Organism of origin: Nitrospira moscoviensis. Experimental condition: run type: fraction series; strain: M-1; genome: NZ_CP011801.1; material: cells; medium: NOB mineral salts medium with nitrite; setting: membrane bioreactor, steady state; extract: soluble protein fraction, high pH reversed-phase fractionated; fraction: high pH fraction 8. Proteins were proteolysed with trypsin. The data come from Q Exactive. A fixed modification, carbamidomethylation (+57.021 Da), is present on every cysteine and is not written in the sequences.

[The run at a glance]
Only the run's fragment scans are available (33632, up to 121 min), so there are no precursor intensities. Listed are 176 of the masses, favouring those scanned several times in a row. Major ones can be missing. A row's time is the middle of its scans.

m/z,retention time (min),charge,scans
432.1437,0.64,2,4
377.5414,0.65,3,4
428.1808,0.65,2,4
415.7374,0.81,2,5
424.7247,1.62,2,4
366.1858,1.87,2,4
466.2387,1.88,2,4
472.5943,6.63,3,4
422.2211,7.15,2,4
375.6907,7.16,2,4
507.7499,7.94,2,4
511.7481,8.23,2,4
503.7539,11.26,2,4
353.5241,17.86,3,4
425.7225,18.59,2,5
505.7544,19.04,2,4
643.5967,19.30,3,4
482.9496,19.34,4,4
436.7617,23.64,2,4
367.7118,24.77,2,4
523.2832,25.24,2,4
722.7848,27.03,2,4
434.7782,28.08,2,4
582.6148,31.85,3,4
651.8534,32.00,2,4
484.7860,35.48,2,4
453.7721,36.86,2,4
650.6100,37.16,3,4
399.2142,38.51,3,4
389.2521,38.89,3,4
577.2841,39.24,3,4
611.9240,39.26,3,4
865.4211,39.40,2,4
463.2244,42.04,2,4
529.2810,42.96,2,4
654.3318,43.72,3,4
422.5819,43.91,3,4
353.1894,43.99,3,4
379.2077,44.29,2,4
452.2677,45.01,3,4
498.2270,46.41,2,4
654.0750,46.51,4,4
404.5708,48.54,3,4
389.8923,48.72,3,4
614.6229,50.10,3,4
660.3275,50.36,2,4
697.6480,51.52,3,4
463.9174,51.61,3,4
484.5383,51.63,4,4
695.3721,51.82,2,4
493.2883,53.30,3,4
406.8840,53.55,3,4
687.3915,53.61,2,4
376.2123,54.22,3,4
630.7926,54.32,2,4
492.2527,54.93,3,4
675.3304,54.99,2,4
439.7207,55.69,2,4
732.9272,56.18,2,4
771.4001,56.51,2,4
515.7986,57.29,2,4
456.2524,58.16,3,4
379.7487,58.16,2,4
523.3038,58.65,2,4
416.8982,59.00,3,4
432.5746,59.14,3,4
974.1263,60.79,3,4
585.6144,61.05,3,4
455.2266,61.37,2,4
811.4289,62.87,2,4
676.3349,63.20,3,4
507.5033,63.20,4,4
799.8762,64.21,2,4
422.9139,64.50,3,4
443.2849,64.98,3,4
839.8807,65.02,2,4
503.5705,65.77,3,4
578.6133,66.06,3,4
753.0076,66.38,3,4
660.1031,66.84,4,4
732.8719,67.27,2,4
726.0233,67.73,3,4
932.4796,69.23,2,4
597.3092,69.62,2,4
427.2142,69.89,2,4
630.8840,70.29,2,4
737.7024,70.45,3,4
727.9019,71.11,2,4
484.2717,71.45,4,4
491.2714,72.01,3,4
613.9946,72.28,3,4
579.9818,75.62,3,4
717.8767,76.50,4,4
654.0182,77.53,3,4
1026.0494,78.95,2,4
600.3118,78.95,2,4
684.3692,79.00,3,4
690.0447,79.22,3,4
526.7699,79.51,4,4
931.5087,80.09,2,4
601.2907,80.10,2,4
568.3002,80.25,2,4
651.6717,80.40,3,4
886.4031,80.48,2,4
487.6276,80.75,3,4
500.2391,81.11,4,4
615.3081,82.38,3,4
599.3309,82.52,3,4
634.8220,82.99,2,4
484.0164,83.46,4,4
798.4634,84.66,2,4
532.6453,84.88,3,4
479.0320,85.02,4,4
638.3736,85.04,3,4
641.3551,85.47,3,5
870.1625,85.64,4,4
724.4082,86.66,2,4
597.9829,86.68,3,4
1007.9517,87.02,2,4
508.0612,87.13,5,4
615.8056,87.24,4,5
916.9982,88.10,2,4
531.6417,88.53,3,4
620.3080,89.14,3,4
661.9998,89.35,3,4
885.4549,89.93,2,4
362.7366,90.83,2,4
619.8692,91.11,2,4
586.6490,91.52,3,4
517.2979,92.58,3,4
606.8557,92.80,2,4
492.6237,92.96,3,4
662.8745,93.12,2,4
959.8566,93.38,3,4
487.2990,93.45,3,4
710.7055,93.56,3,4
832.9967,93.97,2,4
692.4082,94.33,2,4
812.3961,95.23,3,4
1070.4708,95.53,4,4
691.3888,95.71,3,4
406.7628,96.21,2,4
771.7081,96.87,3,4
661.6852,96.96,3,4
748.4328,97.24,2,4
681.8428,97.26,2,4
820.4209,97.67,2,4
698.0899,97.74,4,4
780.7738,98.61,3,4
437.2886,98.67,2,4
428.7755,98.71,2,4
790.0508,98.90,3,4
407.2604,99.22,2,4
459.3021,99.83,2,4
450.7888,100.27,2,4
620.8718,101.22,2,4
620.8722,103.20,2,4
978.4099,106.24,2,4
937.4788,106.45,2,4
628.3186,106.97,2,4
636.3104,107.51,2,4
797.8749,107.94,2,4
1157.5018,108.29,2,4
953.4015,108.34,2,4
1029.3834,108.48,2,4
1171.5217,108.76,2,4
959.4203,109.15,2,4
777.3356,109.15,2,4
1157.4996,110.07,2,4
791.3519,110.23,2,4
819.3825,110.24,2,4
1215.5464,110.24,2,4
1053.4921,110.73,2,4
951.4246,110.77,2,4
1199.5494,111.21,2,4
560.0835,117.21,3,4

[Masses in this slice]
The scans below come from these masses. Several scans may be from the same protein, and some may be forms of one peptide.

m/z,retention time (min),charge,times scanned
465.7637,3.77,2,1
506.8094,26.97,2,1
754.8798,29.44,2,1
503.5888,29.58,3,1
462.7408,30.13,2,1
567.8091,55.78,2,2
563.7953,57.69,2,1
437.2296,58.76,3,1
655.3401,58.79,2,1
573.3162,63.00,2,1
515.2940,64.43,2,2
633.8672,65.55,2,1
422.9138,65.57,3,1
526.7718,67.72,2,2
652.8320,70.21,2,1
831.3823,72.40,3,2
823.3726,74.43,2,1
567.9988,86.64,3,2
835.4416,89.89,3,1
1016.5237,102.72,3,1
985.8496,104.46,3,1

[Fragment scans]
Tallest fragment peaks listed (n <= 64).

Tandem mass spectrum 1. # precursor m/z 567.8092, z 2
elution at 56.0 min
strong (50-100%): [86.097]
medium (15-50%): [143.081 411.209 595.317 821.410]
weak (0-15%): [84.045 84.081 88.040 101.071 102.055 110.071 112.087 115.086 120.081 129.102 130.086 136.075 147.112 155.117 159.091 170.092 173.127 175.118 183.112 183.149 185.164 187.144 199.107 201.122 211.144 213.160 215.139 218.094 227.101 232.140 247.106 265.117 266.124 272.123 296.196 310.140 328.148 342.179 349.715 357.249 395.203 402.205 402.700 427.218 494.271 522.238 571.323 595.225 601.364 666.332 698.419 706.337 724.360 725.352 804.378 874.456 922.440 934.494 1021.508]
Peak annotations:
- y1 +R, 175.118
- y2 +G, 232.140
- y3 +Y, 395.203
- y4 +V, 494.271
- y5 +T, 595.317
- y6 +E, 724.360
- y7 +P, 821.410
- y7(2+), 411.209
- y8 +L, 934.494
- b2 +LS, 201.122
- y7-NH3, 804.378
- y7-H2O(2+), 402.205
- y7-NH3(2+), 402.700
- b2-H2O, 183.112
- b3-H2O, 296.196
- a2, 173.127
- LP-CO internal, 183.149
- PE-CO internal, 199.107
- LP internal, 211.144
- PE internal, 227.101
- PET-H2O internal, 310.140
- PET internal, 328.148
- SLPE internal, 427.218
- imm. E-H2O, 84.045
- imm. L/I, 86.097
- imm. E, 102.055
- imm. R-NH3, 112.087
- imm. Y, 136.075
Assignment: LSLPETVYGR (0.99)

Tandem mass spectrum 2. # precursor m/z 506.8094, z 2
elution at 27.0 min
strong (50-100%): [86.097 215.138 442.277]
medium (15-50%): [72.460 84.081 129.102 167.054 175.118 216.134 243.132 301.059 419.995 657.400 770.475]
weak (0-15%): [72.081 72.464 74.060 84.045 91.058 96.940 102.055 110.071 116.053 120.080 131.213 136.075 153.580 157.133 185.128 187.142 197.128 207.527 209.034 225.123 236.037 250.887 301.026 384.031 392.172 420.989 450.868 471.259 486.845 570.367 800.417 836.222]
Peak annotations:
- y1 +R, 175.118
- y4 +PGL, 442.277
- y5 +K, 570.367
- y6 +S, 657.400
- y7 +L, 770.475
- b2 +EL, 243.132
- b2-H2O, 225.123
- a1, 102.055
- a2, 215.138
- SK internal, 216.134
- imm. E-H2O, 84.045
- imm. K-NH3, 84.081
- imm. L/I, 86.097
Assignment: ELLSKPGLR (0.99)

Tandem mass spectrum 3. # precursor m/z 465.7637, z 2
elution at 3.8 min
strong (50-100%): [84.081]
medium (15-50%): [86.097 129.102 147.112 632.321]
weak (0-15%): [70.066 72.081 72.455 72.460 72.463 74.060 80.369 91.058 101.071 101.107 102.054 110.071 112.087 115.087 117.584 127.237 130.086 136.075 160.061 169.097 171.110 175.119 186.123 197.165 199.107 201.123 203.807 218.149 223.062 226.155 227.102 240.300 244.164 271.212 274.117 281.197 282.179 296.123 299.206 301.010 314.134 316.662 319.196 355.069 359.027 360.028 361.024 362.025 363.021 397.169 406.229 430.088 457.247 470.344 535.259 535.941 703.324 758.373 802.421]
Peak annotations:
- y1 +K, 147.112
- y2 +A, 218.149
- y3 +T, 319.196
- y4 +S, 406.229
- y5 +E, 535.259
- y6 +P, 632.321
- y6(2+), 316.662
- y8 +GL, 802.421
- b2 +KG, 186.123
- b3 +L, 299.206
- y1-H2O, 129.102
- y1-NH3, 130.086
- y2-NH3, 201.123
- b2-NH3, 169.097
- b3-H2O, 281.197
- b3-NH3, 282.179
- a1, 101.107
- a3, 271.212
- precursor-NH3(2+), 457.247
- PES-H2O internal, 296.123
- PES internal, 314.134
- imm. P, 70.066
- imm. T, 74.060
- imm. K-NH3, 84.081
- imm. L/I, 86.097
- imm. E, 102.054
Assignment: KGLPESTAK (0.99)

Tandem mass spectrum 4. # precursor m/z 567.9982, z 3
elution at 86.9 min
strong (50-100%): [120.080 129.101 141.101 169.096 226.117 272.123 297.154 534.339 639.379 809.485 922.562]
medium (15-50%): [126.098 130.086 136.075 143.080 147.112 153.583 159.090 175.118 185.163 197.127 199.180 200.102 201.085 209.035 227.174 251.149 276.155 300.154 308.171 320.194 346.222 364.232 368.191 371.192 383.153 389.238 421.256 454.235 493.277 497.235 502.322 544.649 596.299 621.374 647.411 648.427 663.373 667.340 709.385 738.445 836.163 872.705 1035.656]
Peak annotations:
- y1 +K, 147.112
- y2 +E, 276.155
- y3 +L, 389.238
- y4 +L, 502.322
- y5 +H, 639.379
- y5(2+), 320.194
- y6 +V, 738.445
- y7 +A, 809.485
- y8 +L, 922.562
- y9 +L, 1035.656
- b2 +AP, 169.096
- b3 +Q, 297.154
- b4 +A, 368.191
- b7 +AEV, 667.340
- y1-H2O, 129.101
- y1-NH3, 130.086
- y5-H2O, 621.374
- a2, 141.101
- AAE internal, 272.123
- AEV internal, 300.154
- AVH internal, 308.171
- HLL internal, 364.232
- AAEV internal, 371.192
- LAVH internal, 421.256
- HLLE internal, 493.277
- PQAAE internal, 497.235
- PQAAEV internal, 596.299
Assignment: APQAAEVLLAVHLLEK (0.99)

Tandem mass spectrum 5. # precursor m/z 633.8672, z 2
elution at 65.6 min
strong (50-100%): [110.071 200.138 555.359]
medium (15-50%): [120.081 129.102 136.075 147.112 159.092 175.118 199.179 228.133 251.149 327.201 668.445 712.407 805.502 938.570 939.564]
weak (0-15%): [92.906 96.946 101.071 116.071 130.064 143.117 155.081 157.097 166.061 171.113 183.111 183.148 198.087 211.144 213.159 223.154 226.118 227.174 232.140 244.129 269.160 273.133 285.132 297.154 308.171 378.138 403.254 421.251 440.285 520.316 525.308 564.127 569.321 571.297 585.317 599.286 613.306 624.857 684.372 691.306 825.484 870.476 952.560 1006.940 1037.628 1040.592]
Peak annotations:
- y1 +R, 175.118
- y2 +G, 232.140
- y5 +PLL, 555.359
- y6 +L, 668.445
- y7 +H, 805.502
- y7(2+), 403.254
- y8 +F, 952.560
- b2 +VG, 157.097
- b3 +S, 244.129
- b6 +AFH, 599.286
- b3-H2O, 226.118
- b4-H2O, 297.154
- a2, 129.102
- a6, 571.297
- precursor-H2O(2+), 624.857
- imm. H, 110.071
- imm. F, 120.081
Assignment: VGSAFHLPLLGR (0.99)
Probably co-isolated: NIVIIPIGGVNR, charge 2, m/z 632.89; its peaks: b2 228.133, b3 327.201, b4 440.285, y7 712.407, y9 938.570

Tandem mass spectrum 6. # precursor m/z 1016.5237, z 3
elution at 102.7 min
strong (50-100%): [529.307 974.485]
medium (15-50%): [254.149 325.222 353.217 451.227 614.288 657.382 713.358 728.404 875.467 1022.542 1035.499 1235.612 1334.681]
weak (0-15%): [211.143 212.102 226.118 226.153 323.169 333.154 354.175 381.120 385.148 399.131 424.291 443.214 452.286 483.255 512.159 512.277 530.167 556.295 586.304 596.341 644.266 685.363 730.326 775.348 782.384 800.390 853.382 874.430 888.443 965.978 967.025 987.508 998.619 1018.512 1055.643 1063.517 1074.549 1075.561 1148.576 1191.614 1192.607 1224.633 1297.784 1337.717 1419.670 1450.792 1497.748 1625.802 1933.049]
Peak annotations:
- y5, 529.307
- y7 +AQ, 728.404
- y8 +F, 875.467
- y9 +C, 1035.499
- y10 +L, 1148.576
- y11 +S, 1235.612
- y12 +V, 1334.681
- y13 +Y, 1497.748
- y14 +Q, 1625.802
- y17(2+) +PPQ, 974.485
- b3 +FGQ, 333.154
- b8, 874.430
- b9 +L, 987.508
- y5-NH3, 512.277
- y17-NH3(2+), 965.978
- b6-H2O, 644.266
- IP internal, 211.143
- PQ internal, 226.118
- PPQ internal, 323.169
- PQQ internal, 354.175
- VDDL internal, 443.214
- PPQQ internal, 451.227
- PPQQY internal, 614.288
- PPQQYV internal, 713.358
Assignment: FGQVDDLVLIPPQQYVSLCFAQPGTVR (0.99)

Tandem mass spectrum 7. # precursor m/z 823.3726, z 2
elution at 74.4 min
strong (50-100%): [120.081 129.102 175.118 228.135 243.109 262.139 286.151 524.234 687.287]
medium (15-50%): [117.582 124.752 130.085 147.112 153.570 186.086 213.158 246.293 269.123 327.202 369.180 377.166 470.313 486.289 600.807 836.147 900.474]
Peak annotations:
- y1 +K, 147.112
- y2 +D, 262.139
- y3 +D, 377.166
- y4 +F, 524.234
- b3 +AGG, 186.086
- b4 +G, 243.109
- y1-H2O, 129.102
- y1-NH3, 130.085
- imm. F, 120.081
Assignment: AGGGAMNSLTVYFDDK (0.90)

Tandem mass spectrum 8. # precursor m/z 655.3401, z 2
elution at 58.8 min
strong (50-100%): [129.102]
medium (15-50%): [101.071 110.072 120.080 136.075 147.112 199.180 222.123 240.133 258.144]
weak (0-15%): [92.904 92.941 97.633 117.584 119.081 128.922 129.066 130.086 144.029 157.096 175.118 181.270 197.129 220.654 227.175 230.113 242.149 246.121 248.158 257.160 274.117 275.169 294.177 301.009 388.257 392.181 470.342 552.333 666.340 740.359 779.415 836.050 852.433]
Peak annotations:
- y1 +K, 147.112
- y2 +Q, 275.169
- y3 +I, 388.257
- y5 +DY, 666.340
- y6 +I, 779.415
- b2 +EK, 258.144
- y1-H2O, 129.102
- y1-NH3, 130.086
- y2-H2O, 257.160
- b2-H2O, 240.133
- IDY internal, 392.181
- imm. Q, 101.071
- imm. Y, 136.075
Assignment: EKSWIDYIQK (0.99)

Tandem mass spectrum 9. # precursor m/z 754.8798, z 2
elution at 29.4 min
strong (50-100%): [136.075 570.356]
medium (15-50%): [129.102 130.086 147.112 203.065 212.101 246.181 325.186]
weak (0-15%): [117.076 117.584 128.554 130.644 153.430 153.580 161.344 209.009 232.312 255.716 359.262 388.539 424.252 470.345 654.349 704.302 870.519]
Peak annotations:
- y1 +K, 147.112
- y2 +V, 246.181
- y3 +L, 359.262
- y5 +PN, 570.356
- b2 +SD, 203.065
- y1-H2O, 129.102
- y1-NH3, 130.086
- PN internal, 212.101
- PNL internal, 325.186
- PNLV internal, 424.252
- imm. Y, 136.075
Assignment: SDYGTDTAKPNLVK (0.90)

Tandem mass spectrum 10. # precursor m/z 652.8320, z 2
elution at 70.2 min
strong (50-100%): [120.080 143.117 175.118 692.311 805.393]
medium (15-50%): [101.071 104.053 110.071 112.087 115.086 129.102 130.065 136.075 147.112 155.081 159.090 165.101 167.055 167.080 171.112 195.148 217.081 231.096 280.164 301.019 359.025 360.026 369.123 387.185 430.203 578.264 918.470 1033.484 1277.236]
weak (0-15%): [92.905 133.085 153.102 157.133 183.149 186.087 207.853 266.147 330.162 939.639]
Peak annotations:
- y1 +R, 175.118
- y5, 578.264
- y6 +N, 692.311
- y7 +L, 805.393
- y8 +I, 918.470
- b2 +GI, 171.112
- b4 +TD, 387.185
- y4-NH3, 430.203
- b2-H2O, 153.102
- a2, 143.117
- TD internal, 217.081
- ITD internal, 330.162
- imm. M, 104.053
- imm. R-NH3, 112.087
Assignment: GITDILNMNGTR (0.99)

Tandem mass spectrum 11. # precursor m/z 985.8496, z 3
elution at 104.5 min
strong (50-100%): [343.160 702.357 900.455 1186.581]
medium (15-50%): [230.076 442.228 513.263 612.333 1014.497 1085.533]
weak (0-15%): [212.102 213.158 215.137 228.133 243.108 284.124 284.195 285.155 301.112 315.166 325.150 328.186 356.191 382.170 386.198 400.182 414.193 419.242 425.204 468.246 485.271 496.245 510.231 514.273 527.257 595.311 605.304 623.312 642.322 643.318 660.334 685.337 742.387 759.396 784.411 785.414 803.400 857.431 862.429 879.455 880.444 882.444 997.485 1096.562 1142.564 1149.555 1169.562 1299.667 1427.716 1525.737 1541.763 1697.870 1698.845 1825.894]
Peak annotations:
- y3 +MLR, 419.242
- y5 +GE, 605.304
- y6 +P, 702.357
- y7 +T, 803.400
- y8 +P, 900.455
- y9 +N, 1014.497
- y10 +A, 1085.533
- y11 +T, 1186.581
- y12 +I, 1299.667
- y13 +Q, 1427.716
- y14 +N, 1541.763
- y16 +GV, 1697.870
- y17 +Q, 1825.894
- b2 +ND, 230.076
- b3 +L, 343.160
- b4 +V, 442.228
- b5 +A, 513.263
- b6 +V, 612.333
- b7 +F, 759.396
- y6-NH3, 685.337
- y8-H2O, 882.444
- y11-NH3, 1169.562
- b3-H2O, 325.150
- b4-NH3, 425.204
- b6-NH3, 595.311
- a3, 315.166
- a5, 485.271
- NP internal, 212.102
- LV internal, 213.158
- LT internal, 215.137
- VQ internal, 228.133
- NQ internal, 243.108
- PGE internal, 284.124
- LVA internal, 284.195
- GVQ internal, 285.155
- DLV internal, 328.186
- NQI internal, 356.191
- TGVQ internal, 386.198
Assignment: NDLVAVFLTGVQGVNQITANPTPGEMLR as its M+1 isotope (0.99)

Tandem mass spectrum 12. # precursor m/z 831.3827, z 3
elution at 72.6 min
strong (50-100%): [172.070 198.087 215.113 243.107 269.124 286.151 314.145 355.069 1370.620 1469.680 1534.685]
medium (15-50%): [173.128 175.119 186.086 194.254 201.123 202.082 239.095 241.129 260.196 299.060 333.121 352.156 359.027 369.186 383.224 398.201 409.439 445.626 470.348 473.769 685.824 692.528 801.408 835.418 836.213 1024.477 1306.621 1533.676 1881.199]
Against scan 7, this peptide measures about 846.40 Da heavier. Recurring here: scan 7's b3 and b4. Moved by the same mass: scan 7's y4 to 1370.620 (y11 here).
Peak annotations:
- y2 +LK, 260.196
- y11, 1370.620
- y12 +Y, 1533.676
- y17(2+), 1024.477
- b3 +AGG, 186.086
- b4 +G, 243.107
- b5 +A, 314.145
- y7-CH4SO, 801.408
- y11-CH4SO, 1306.621
- y12-CH4SO, 1469.680
- a4, 215.113
- a5, 286.151
- GGG internal, 172.070
- MNS internal, 333.121
- y12 M+1, 1534.685
Assignment: AGGGAMNSLTVYFDDKTNM[Oxidation]DQLK (0.90)

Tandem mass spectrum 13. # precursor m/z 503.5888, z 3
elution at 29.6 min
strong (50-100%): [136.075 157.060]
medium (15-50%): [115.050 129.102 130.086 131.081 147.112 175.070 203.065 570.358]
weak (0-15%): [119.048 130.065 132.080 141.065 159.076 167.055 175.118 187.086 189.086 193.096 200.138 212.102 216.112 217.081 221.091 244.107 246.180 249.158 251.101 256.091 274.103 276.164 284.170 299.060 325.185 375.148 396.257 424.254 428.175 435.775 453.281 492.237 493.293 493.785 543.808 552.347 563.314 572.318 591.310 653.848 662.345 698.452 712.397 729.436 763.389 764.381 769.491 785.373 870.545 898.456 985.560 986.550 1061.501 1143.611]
Same neutral mass as scan 9, in a different charge state and at about the same time. The peaks in common include that scan's b2, y1, y2 and y5.
Peak annotations:
- y1 +K, 147.112
- y2 +V, 246.180
- y5 +PNL, 570.358
- y6 +K, 698.452
- y7 +A, 769.491
- y8 +T, 870.545
- y8(2+), 435.775
- y9 +D, 985.560
- y10(2+) +T, 543.808
- y11(2+) +G, 572.318
- y12(2+) +Y, 653.848
- b2 +SD, 203.065
- y1-H2O, 129.102
- y1-NH3, 130.086
- y11-H2O(2+), 563.314
- a2, 175.070
- GT-CO internal, 131.081
- GT-H2O internal, 141.065
- GT internal, 159.076
- TD-CO internal, 189.086
- YG-CO internal, 193.096
- AK internal, 200.138
- PN internal, 212.102
- TD internal, 217.081
- YG internal, 221.091
- GTD-H2O internal, 256.091
- GTD internal, 274.103
- PNL internal, 325.185
- GTDT internal, 375.148
- PNLV internal, 424.254
- KPNL internal, 453.281
- imm. Y, 136.075
Assignment: SDYGTDTAKPNLVK (0.99)

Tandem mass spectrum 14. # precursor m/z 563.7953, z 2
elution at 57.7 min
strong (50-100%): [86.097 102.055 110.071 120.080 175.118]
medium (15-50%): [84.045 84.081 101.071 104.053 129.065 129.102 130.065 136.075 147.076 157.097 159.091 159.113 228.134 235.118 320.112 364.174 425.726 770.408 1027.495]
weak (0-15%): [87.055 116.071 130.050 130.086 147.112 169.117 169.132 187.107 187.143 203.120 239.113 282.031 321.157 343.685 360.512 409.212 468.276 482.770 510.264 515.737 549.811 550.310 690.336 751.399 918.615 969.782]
Peak annotations:
- y1 +R, 175.118
- y3 +AY, 409.212
- y4 +T, 510.264
- y6 +FL, 770.408
- b2 +VG, 157.097
- b3 +A, 228.134
- y2-NH3, 321.157
- a2, 129.102
- imm. E-H2O, 84.045
- imm. L/I, 86.097
- imm. E, 102.055
- imm. F, 120.080
- imm. Y, 136.075
Assignment: VGAEFLTAYR (0.99)

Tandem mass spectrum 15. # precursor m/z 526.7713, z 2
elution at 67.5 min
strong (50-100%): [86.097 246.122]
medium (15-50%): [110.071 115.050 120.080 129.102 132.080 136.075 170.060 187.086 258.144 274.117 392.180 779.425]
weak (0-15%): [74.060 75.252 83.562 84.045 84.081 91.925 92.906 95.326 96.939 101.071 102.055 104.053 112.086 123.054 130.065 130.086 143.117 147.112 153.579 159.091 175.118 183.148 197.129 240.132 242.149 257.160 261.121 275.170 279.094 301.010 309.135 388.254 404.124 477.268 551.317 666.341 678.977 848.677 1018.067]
Against scan 8, this peptide measures about 257.14 Da lighter. Shared peaks include scan 8's y1, y2, y3, y5 and y6.
Peak annotations:
- y1 +K, 147.112
- y2 +Q, 275.170
- y3 +I, 388.254
- y4 +Y, 551.317
- y5 +D, 666.341
- y6 +I, 779.425
- b2 +SW, 274.117
- y1-H2O, 129.102
- y1-NH3, 130.086
- y2-H2O, 257.160
- y2-NH3, 258.144
- a2, 246.122
- IQ internal, 242.149
- DY internal, 279.094
- IDY internal, 392.180
- imm. Q-NH3, 84.045
- imm. K-NH3, 84.081
- imm. L/I, 86.097
- imm. Q, 101.071
- imm. Y, 136.075
- imm. W, 159.091
Assignment: SWIDYIQK (0.99)

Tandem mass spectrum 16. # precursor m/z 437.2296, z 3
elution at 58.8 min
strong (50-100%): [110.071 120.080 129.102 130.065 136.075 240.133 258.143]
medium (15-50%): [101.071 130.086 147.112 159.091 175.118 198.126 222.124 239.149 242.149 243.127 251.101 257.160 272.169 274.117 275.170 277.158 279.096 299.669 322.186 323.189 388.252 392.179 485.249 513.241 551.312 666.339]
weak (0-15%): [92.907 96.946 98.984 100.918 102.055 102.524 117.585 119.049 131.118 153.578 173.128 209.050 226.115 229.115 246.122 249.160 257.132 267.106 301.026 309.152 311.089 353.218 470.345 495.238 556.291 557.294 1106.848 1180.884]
Same neutral mass as scan 8, in a different charge state and at about the same time. The peaks in common include scan 8's b2, y1, y2, y3 and y5.
Peak annotations:
- y1 +K, 147.112
- y2 +Q, 275.170
- y3 +I, 388.252
- y4 +Y, 551.312
- y5 +D, 666.339
- b2 +EK, 258.143
- y1-H2O, 129.102
- y1-NH3, 130.086
- y2-H2O, 257.160
- b2-H2O, 240.133
- b4-H2O, 513.241
- a1, 102.055
- IDY internal, 392.179
- imm. Q, 101.071
- imm. Y, 136.075
- imm. W, 159.091
Assignment: EKSWIDYIQK (0.99)

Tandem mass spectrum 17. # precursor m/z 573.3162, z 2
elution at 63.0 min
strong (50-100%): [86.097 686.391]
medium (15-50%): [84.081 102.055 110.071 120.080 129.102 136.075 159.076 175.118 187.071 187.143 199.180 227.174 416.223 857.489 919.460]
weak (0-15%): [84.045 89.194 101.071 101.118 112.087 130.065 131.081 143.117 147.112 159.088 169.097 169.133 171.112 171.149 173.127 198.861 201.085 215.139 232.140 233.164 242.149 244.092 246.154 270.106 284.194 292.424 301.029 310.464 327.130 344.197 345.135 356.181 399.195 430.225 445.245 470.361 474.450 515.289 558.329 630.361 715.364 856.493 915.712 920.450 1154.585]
Peak annotations:
- y1 +R, 175.118
- y4 +PGS, 416.223
- y5 +V, 515.289
- y7 +AE, 715.364
- y9 +GF, 919.460
- b2 +LL, 227.174
- b3 +G, 284.194
- y4-NH3, 399.195
- a2, 199.180
- imm. E-H2O, 84.045
- imm. L/I, 86.097
- imm. E, 102.055
- imm. R-NH3, 112.087
- imm. F, 120.080
Assignment: LLGFAEVPGSR (0.99)

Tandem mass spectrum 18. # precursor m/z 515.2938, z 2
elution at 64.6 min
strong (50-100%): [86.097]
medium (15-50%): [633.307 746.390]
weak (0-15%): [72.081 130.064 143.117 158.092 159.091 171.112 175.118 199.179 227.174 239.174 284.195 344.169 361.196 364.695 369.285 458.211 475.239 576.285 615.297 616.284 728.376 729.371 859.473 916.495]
Peak annotations:
- y1 +R, 175.118
- y2 +W, 361.196
- y3 +N, 475.239
- y4 +T, 576.285
- y5 +G, 633.307
- y6 +L, 746.390
- y7 +L, 859.473
- y8 +G, 916.495
- b2 +LG, 171.112
- b3 +L, 284.195
- y1-NH3, 158.092
- y2-NH3, 344.169
- y3-NH3, 458.211
- y5-H2O, 615.297
- y5-NH3, 616.284
- y6-H2O, 728.376
- y6-NH3, 729.371
- y6-H2O(2+), 364.695
- a2, 143.117
- LL-CO internal, 199.179
- LL internal, 227.174
- imm. L/I, 86.097
- imm. W, 159.091
Assignment: LGLLGTNWR (0.99)

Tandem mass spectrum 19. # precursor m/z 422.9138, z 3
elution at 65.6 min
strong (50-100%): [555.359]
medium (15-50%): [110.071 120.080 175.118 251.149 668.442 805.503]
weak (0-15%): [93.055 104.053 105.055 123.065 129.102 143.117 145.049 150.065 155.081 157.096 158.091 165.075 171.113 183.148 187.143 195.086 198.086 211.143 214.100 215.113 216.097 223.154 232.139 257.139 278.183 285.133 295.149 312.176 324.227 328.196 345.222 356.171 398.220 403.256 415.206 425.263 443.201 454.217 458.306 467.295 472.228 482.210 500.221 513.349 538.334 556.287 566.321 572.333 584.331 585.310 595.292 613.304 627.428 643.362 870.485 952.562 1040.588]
Same neutral mass as scan 5, at another charge and at about the same time. Recurring here: that scan's b2, y1, y2, y5, y6, y7, y7(2+) and y8.
Peak annotations:
- y1 +R, 175.118
- y2 +G, 232.139
- y3 +L, 345.222
- y4 +L, 458.306
- y5 +P, 555.359
- y5(2+), 278.183
- y6 +L, 668.442
- y7 +H, 805.503
- y7(2+), 403.256
- y8 +F, 952.562
- y11(2+) +GSA, 584.331
- b2 +VG, 157.096
- y1-NH3, 158.091
- y2-NH3, 215.113
- y3-NH3, 328.196
- y5-NH3, 538.334
- a2, 129.102
- LG-CO internal, 143.117
- LG internal, 171.113
- LP-CO internal, 183.148
- GSA-H2O internal, 198.086
- LP internal, 211.143
- GSA internal, 216.097
- HL-CO internal, 223.154
- HL internal, 251.149
- FH-CO internal, 257.139
- FH internal, 285.133
- LPL internal, 324.227
- AFH internal, 356.171
- FHL internal, 398.220
- SAFH internal, 443.201
- imm. H, 110.071
- imm. F, 120.080
Assignment: VGSAFHLPLLGR (0.99)

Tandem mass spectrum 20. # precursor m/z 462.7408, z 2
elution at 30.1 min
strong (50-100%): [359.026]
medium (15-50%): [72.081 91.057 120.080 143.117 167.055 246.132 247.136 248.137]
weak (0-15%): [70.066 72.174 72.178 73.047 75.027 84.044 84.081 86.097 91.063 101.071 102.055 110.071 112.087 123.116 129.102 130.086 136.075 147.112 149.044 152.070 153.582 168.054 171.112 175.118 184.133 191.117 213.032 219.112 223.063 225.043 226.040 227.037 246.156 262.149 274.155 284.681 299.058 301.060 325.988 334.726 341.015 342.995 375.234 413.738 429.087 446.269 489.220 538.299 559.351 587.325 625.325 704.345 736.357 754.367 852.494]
Peak annotations:
- y1 +R, 175.118
- y2 +S, 262.149
- y3 +L, 375.234
- y4 +Y, 538.299
- y5 +S, 625.325
- y6 +E, 754.367
- b2 +AV, 171.112
- y6-H2O, 736.357
- a2, 143.117
- imm. V, 72.081
- imm. E-H2O, 84.044
- imm. L/I, 86.097
- imm. E, 102.055
- imm. R-NH3, 112.087
- imm. Y, 136.075
Assignment: AVESYLSR (0.99)

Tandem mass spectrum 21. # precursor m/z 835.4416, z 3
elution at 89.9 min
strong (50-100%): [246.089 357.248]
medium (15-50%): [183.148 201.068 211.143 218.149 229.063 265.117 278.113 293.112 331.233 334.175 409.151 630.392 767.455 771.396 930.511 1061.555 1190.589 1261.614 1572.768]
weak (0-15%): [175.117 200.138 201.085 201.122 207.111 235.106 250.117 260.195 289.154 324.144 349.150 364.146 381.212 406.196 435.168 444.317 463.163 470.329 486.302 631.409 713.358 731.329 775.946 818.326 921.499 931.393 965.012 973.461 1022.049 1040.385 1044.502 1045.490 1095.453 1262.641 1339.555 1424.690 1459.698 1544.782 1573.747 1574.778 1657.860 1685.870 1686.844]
Peak annotations:
- y2 +LK, 260.195
- y3 +P, 357.248
- y4 +I, 470.329
- y15(2+), 921.499
- y16(2+) +S, 965.012
- b3 +AVY, 334.175
- b16-H2O(2+), 973.461
Assignment: AVYELSYELNNRPEWVAIPLK (0.90)
Probably co-isolated: MNYAEMYHWLLAK, charge 2, m/z 835.39; its peaks: y2 218.149, b2 246.089, y3 331.233, b3 409.151, y4 444.317, y5 630.392, y6 767.455, y7 930.511, y8 1061.555, b10 1339.555, y11 1424.690

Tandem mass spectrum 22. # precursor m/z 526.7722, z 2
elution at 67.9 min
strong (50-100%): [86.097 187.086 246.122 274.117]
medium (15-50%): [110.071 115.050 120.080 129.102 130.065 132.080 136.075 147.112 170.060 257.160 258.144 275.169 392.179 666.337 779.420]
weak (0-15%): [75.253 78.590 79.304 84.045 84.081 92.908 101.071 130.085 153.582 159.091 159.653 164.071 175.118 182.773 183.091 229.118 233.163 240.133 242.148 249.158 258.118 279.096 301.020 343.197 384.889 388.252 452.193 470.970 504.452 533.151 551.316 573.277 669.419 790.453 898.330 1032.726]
The same precursor as scan 15 and at about the same time. Shared peaks include that scan's b2, y1, y2, y3, y4, y5 and y6.
Peak annotations:
- y1 +K, 147.112
- y2 +Q, 275.169
- y3 +I, 388.252
- y4 +Y, 551.316
- y5 +D, 666.337
- y6 +I, 779.420
- b2 +SW, 274.117
- y1-H2O, 129.102
- y1-NH3, 130.085
- y2-H2O, 257.160
- y2-NH3, 258.144
- a2, 246.122
- ID internal, 229.118
- IQ internal, 242.148
- DY internal, 279.096
- IDY internal, 392.179
- imm. Q-NH3, 84.045
- imm. K-NH3, 84.081
- imm. L/I, 86.097
- imm. Q, 101.071
- imm. Y, 136.075
- imm. W, 159.091
Assignment: SWIDYIQK (0.99)

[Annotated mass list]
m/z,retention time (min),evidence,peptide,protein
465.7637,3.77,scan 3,KGLPESTAK,DUF4261 domain-containing protein (A0A0K2GIA8)
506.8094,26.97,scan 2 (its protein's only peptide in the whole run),ELLSKPGLR,vapC (rests on one peptide)
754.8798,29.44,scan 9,SDYGTDTAKPNLVK,Uncharacterized protein (A0A0K2GB67)
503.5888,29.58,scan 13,SDYGTDTAKPNLVK,Uncharacterized protein (A0A0K2GB67)
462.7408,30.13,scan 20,AVESYLSR,Maltokinase (A0A0K2GH40)
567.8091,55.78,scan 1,LSLPETVYGR,Uncharacterized protein (A0A0K2GB67)
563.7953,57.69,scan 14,VGAEFLTAYR,Maltokinase (A0A0K2GH40)
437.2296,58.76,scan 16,EKSWIDYIQK,"Putative quinol-cytochrome c reductase, cytochrome b subunit (A0A0K2G9T1)"
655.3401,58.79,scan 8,EKSWIDYIQK,"Putative quinol-cytochrome c reductase, cytochrome b subunit (A0A0K2G9T1)"
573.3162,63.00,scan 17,LLGFAEVPGSR,"Putative quinol-cytochrome c reductase, cytochrome b subunit (A0A0K2G9T1)"
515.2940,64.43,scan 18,LGLLGTNWR,EfeO-type cupredoxin-like domain-containing protein (A0A0K2GHJ8)
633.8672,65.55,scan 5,VGSAFHLPLLGR,DUF4261 domain-containing protein (A0A0K2GIA8)
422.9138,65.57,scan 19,VGSAFHLPLLGR,DUF4261 domain-containing protein (A0A0K2GIA8)
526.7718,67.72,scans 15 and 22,SWIDYIQK,"Putative quinol-cytochrome c reductase, cytochrome b subunit (A0A0K2G9T1)"
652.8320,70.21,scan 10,GITDILNMNGTR,Maltokinase (A0A0K2GH40)
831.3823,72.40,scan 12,AGGGAMNSLTVYFDDKTNM[Oxidation]DQLK,Uncharacterized protein (A0A0K2GB67)
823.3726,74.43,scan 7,AGGGAMNSLTVYFDDK,Uncharacterized protein (A0A0K2GB67)
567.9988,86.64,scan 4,APQAAEVLLAVHLLEK,Maltokinase (A0A0K2GH40)
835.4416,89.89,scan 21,AVYELSYELNNRPEWVAIPLK,Maltokinase (A0A0K2GH40)
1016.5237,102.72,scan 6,FGQVDDLVLIPPQQYVSLCFAQPGTVR,EfeO-type cupredoxin-like domain-containing protein (A0A0K2GHJ8)
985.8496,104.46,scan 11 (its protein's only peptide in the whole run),NDLVAVFLTGVQGVNQITANPTPGEMLR as its M+1 isotope,DUF4331 domain-containing protein (A0A0K2G7U3) (rests on one peptide)

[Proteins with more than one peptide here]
- Scans 1, 7, 9, 12 and 13: 4 peptides of Uncharacterized protein (NITMOv2_1768, A0A0K2GB67). These scans cover residues 63-72, 97-119 and 232-245 of its 248 residues.
- Scans 3, 5 and 19: 2 peptides of DUF4261 domain-containing protein (NITMOv2_4327, A0A0K2GIA8). These scans cover residues 187-195 and 214-225 of its 249 residues.
- Scans 4, 10, 14, 20 and 21: 5 peptides of Maltokinase (NITMOv2_3869, A0A0K2GH40). These scans cover residues 262-269, 482-491 and 503-551 of its 558 residues.
- Scans 6 and 18: 2 peptides of EfeO-type cupredoxin-like domain-containing protein (NITMOv2_4044, A0A0K2GHJ8). These scans cover residues 67-75 and 87-113 of its 136 residues.
- Scans 8, 15, 16, 17 and 22: 3 peptides of Putative quinol-cytochrome c reductase, cytochrome b subunit (NITMOv2_1280, A0A0K2G9T1). These scans cover residues 22-31 and 216-226 of its 348 residues.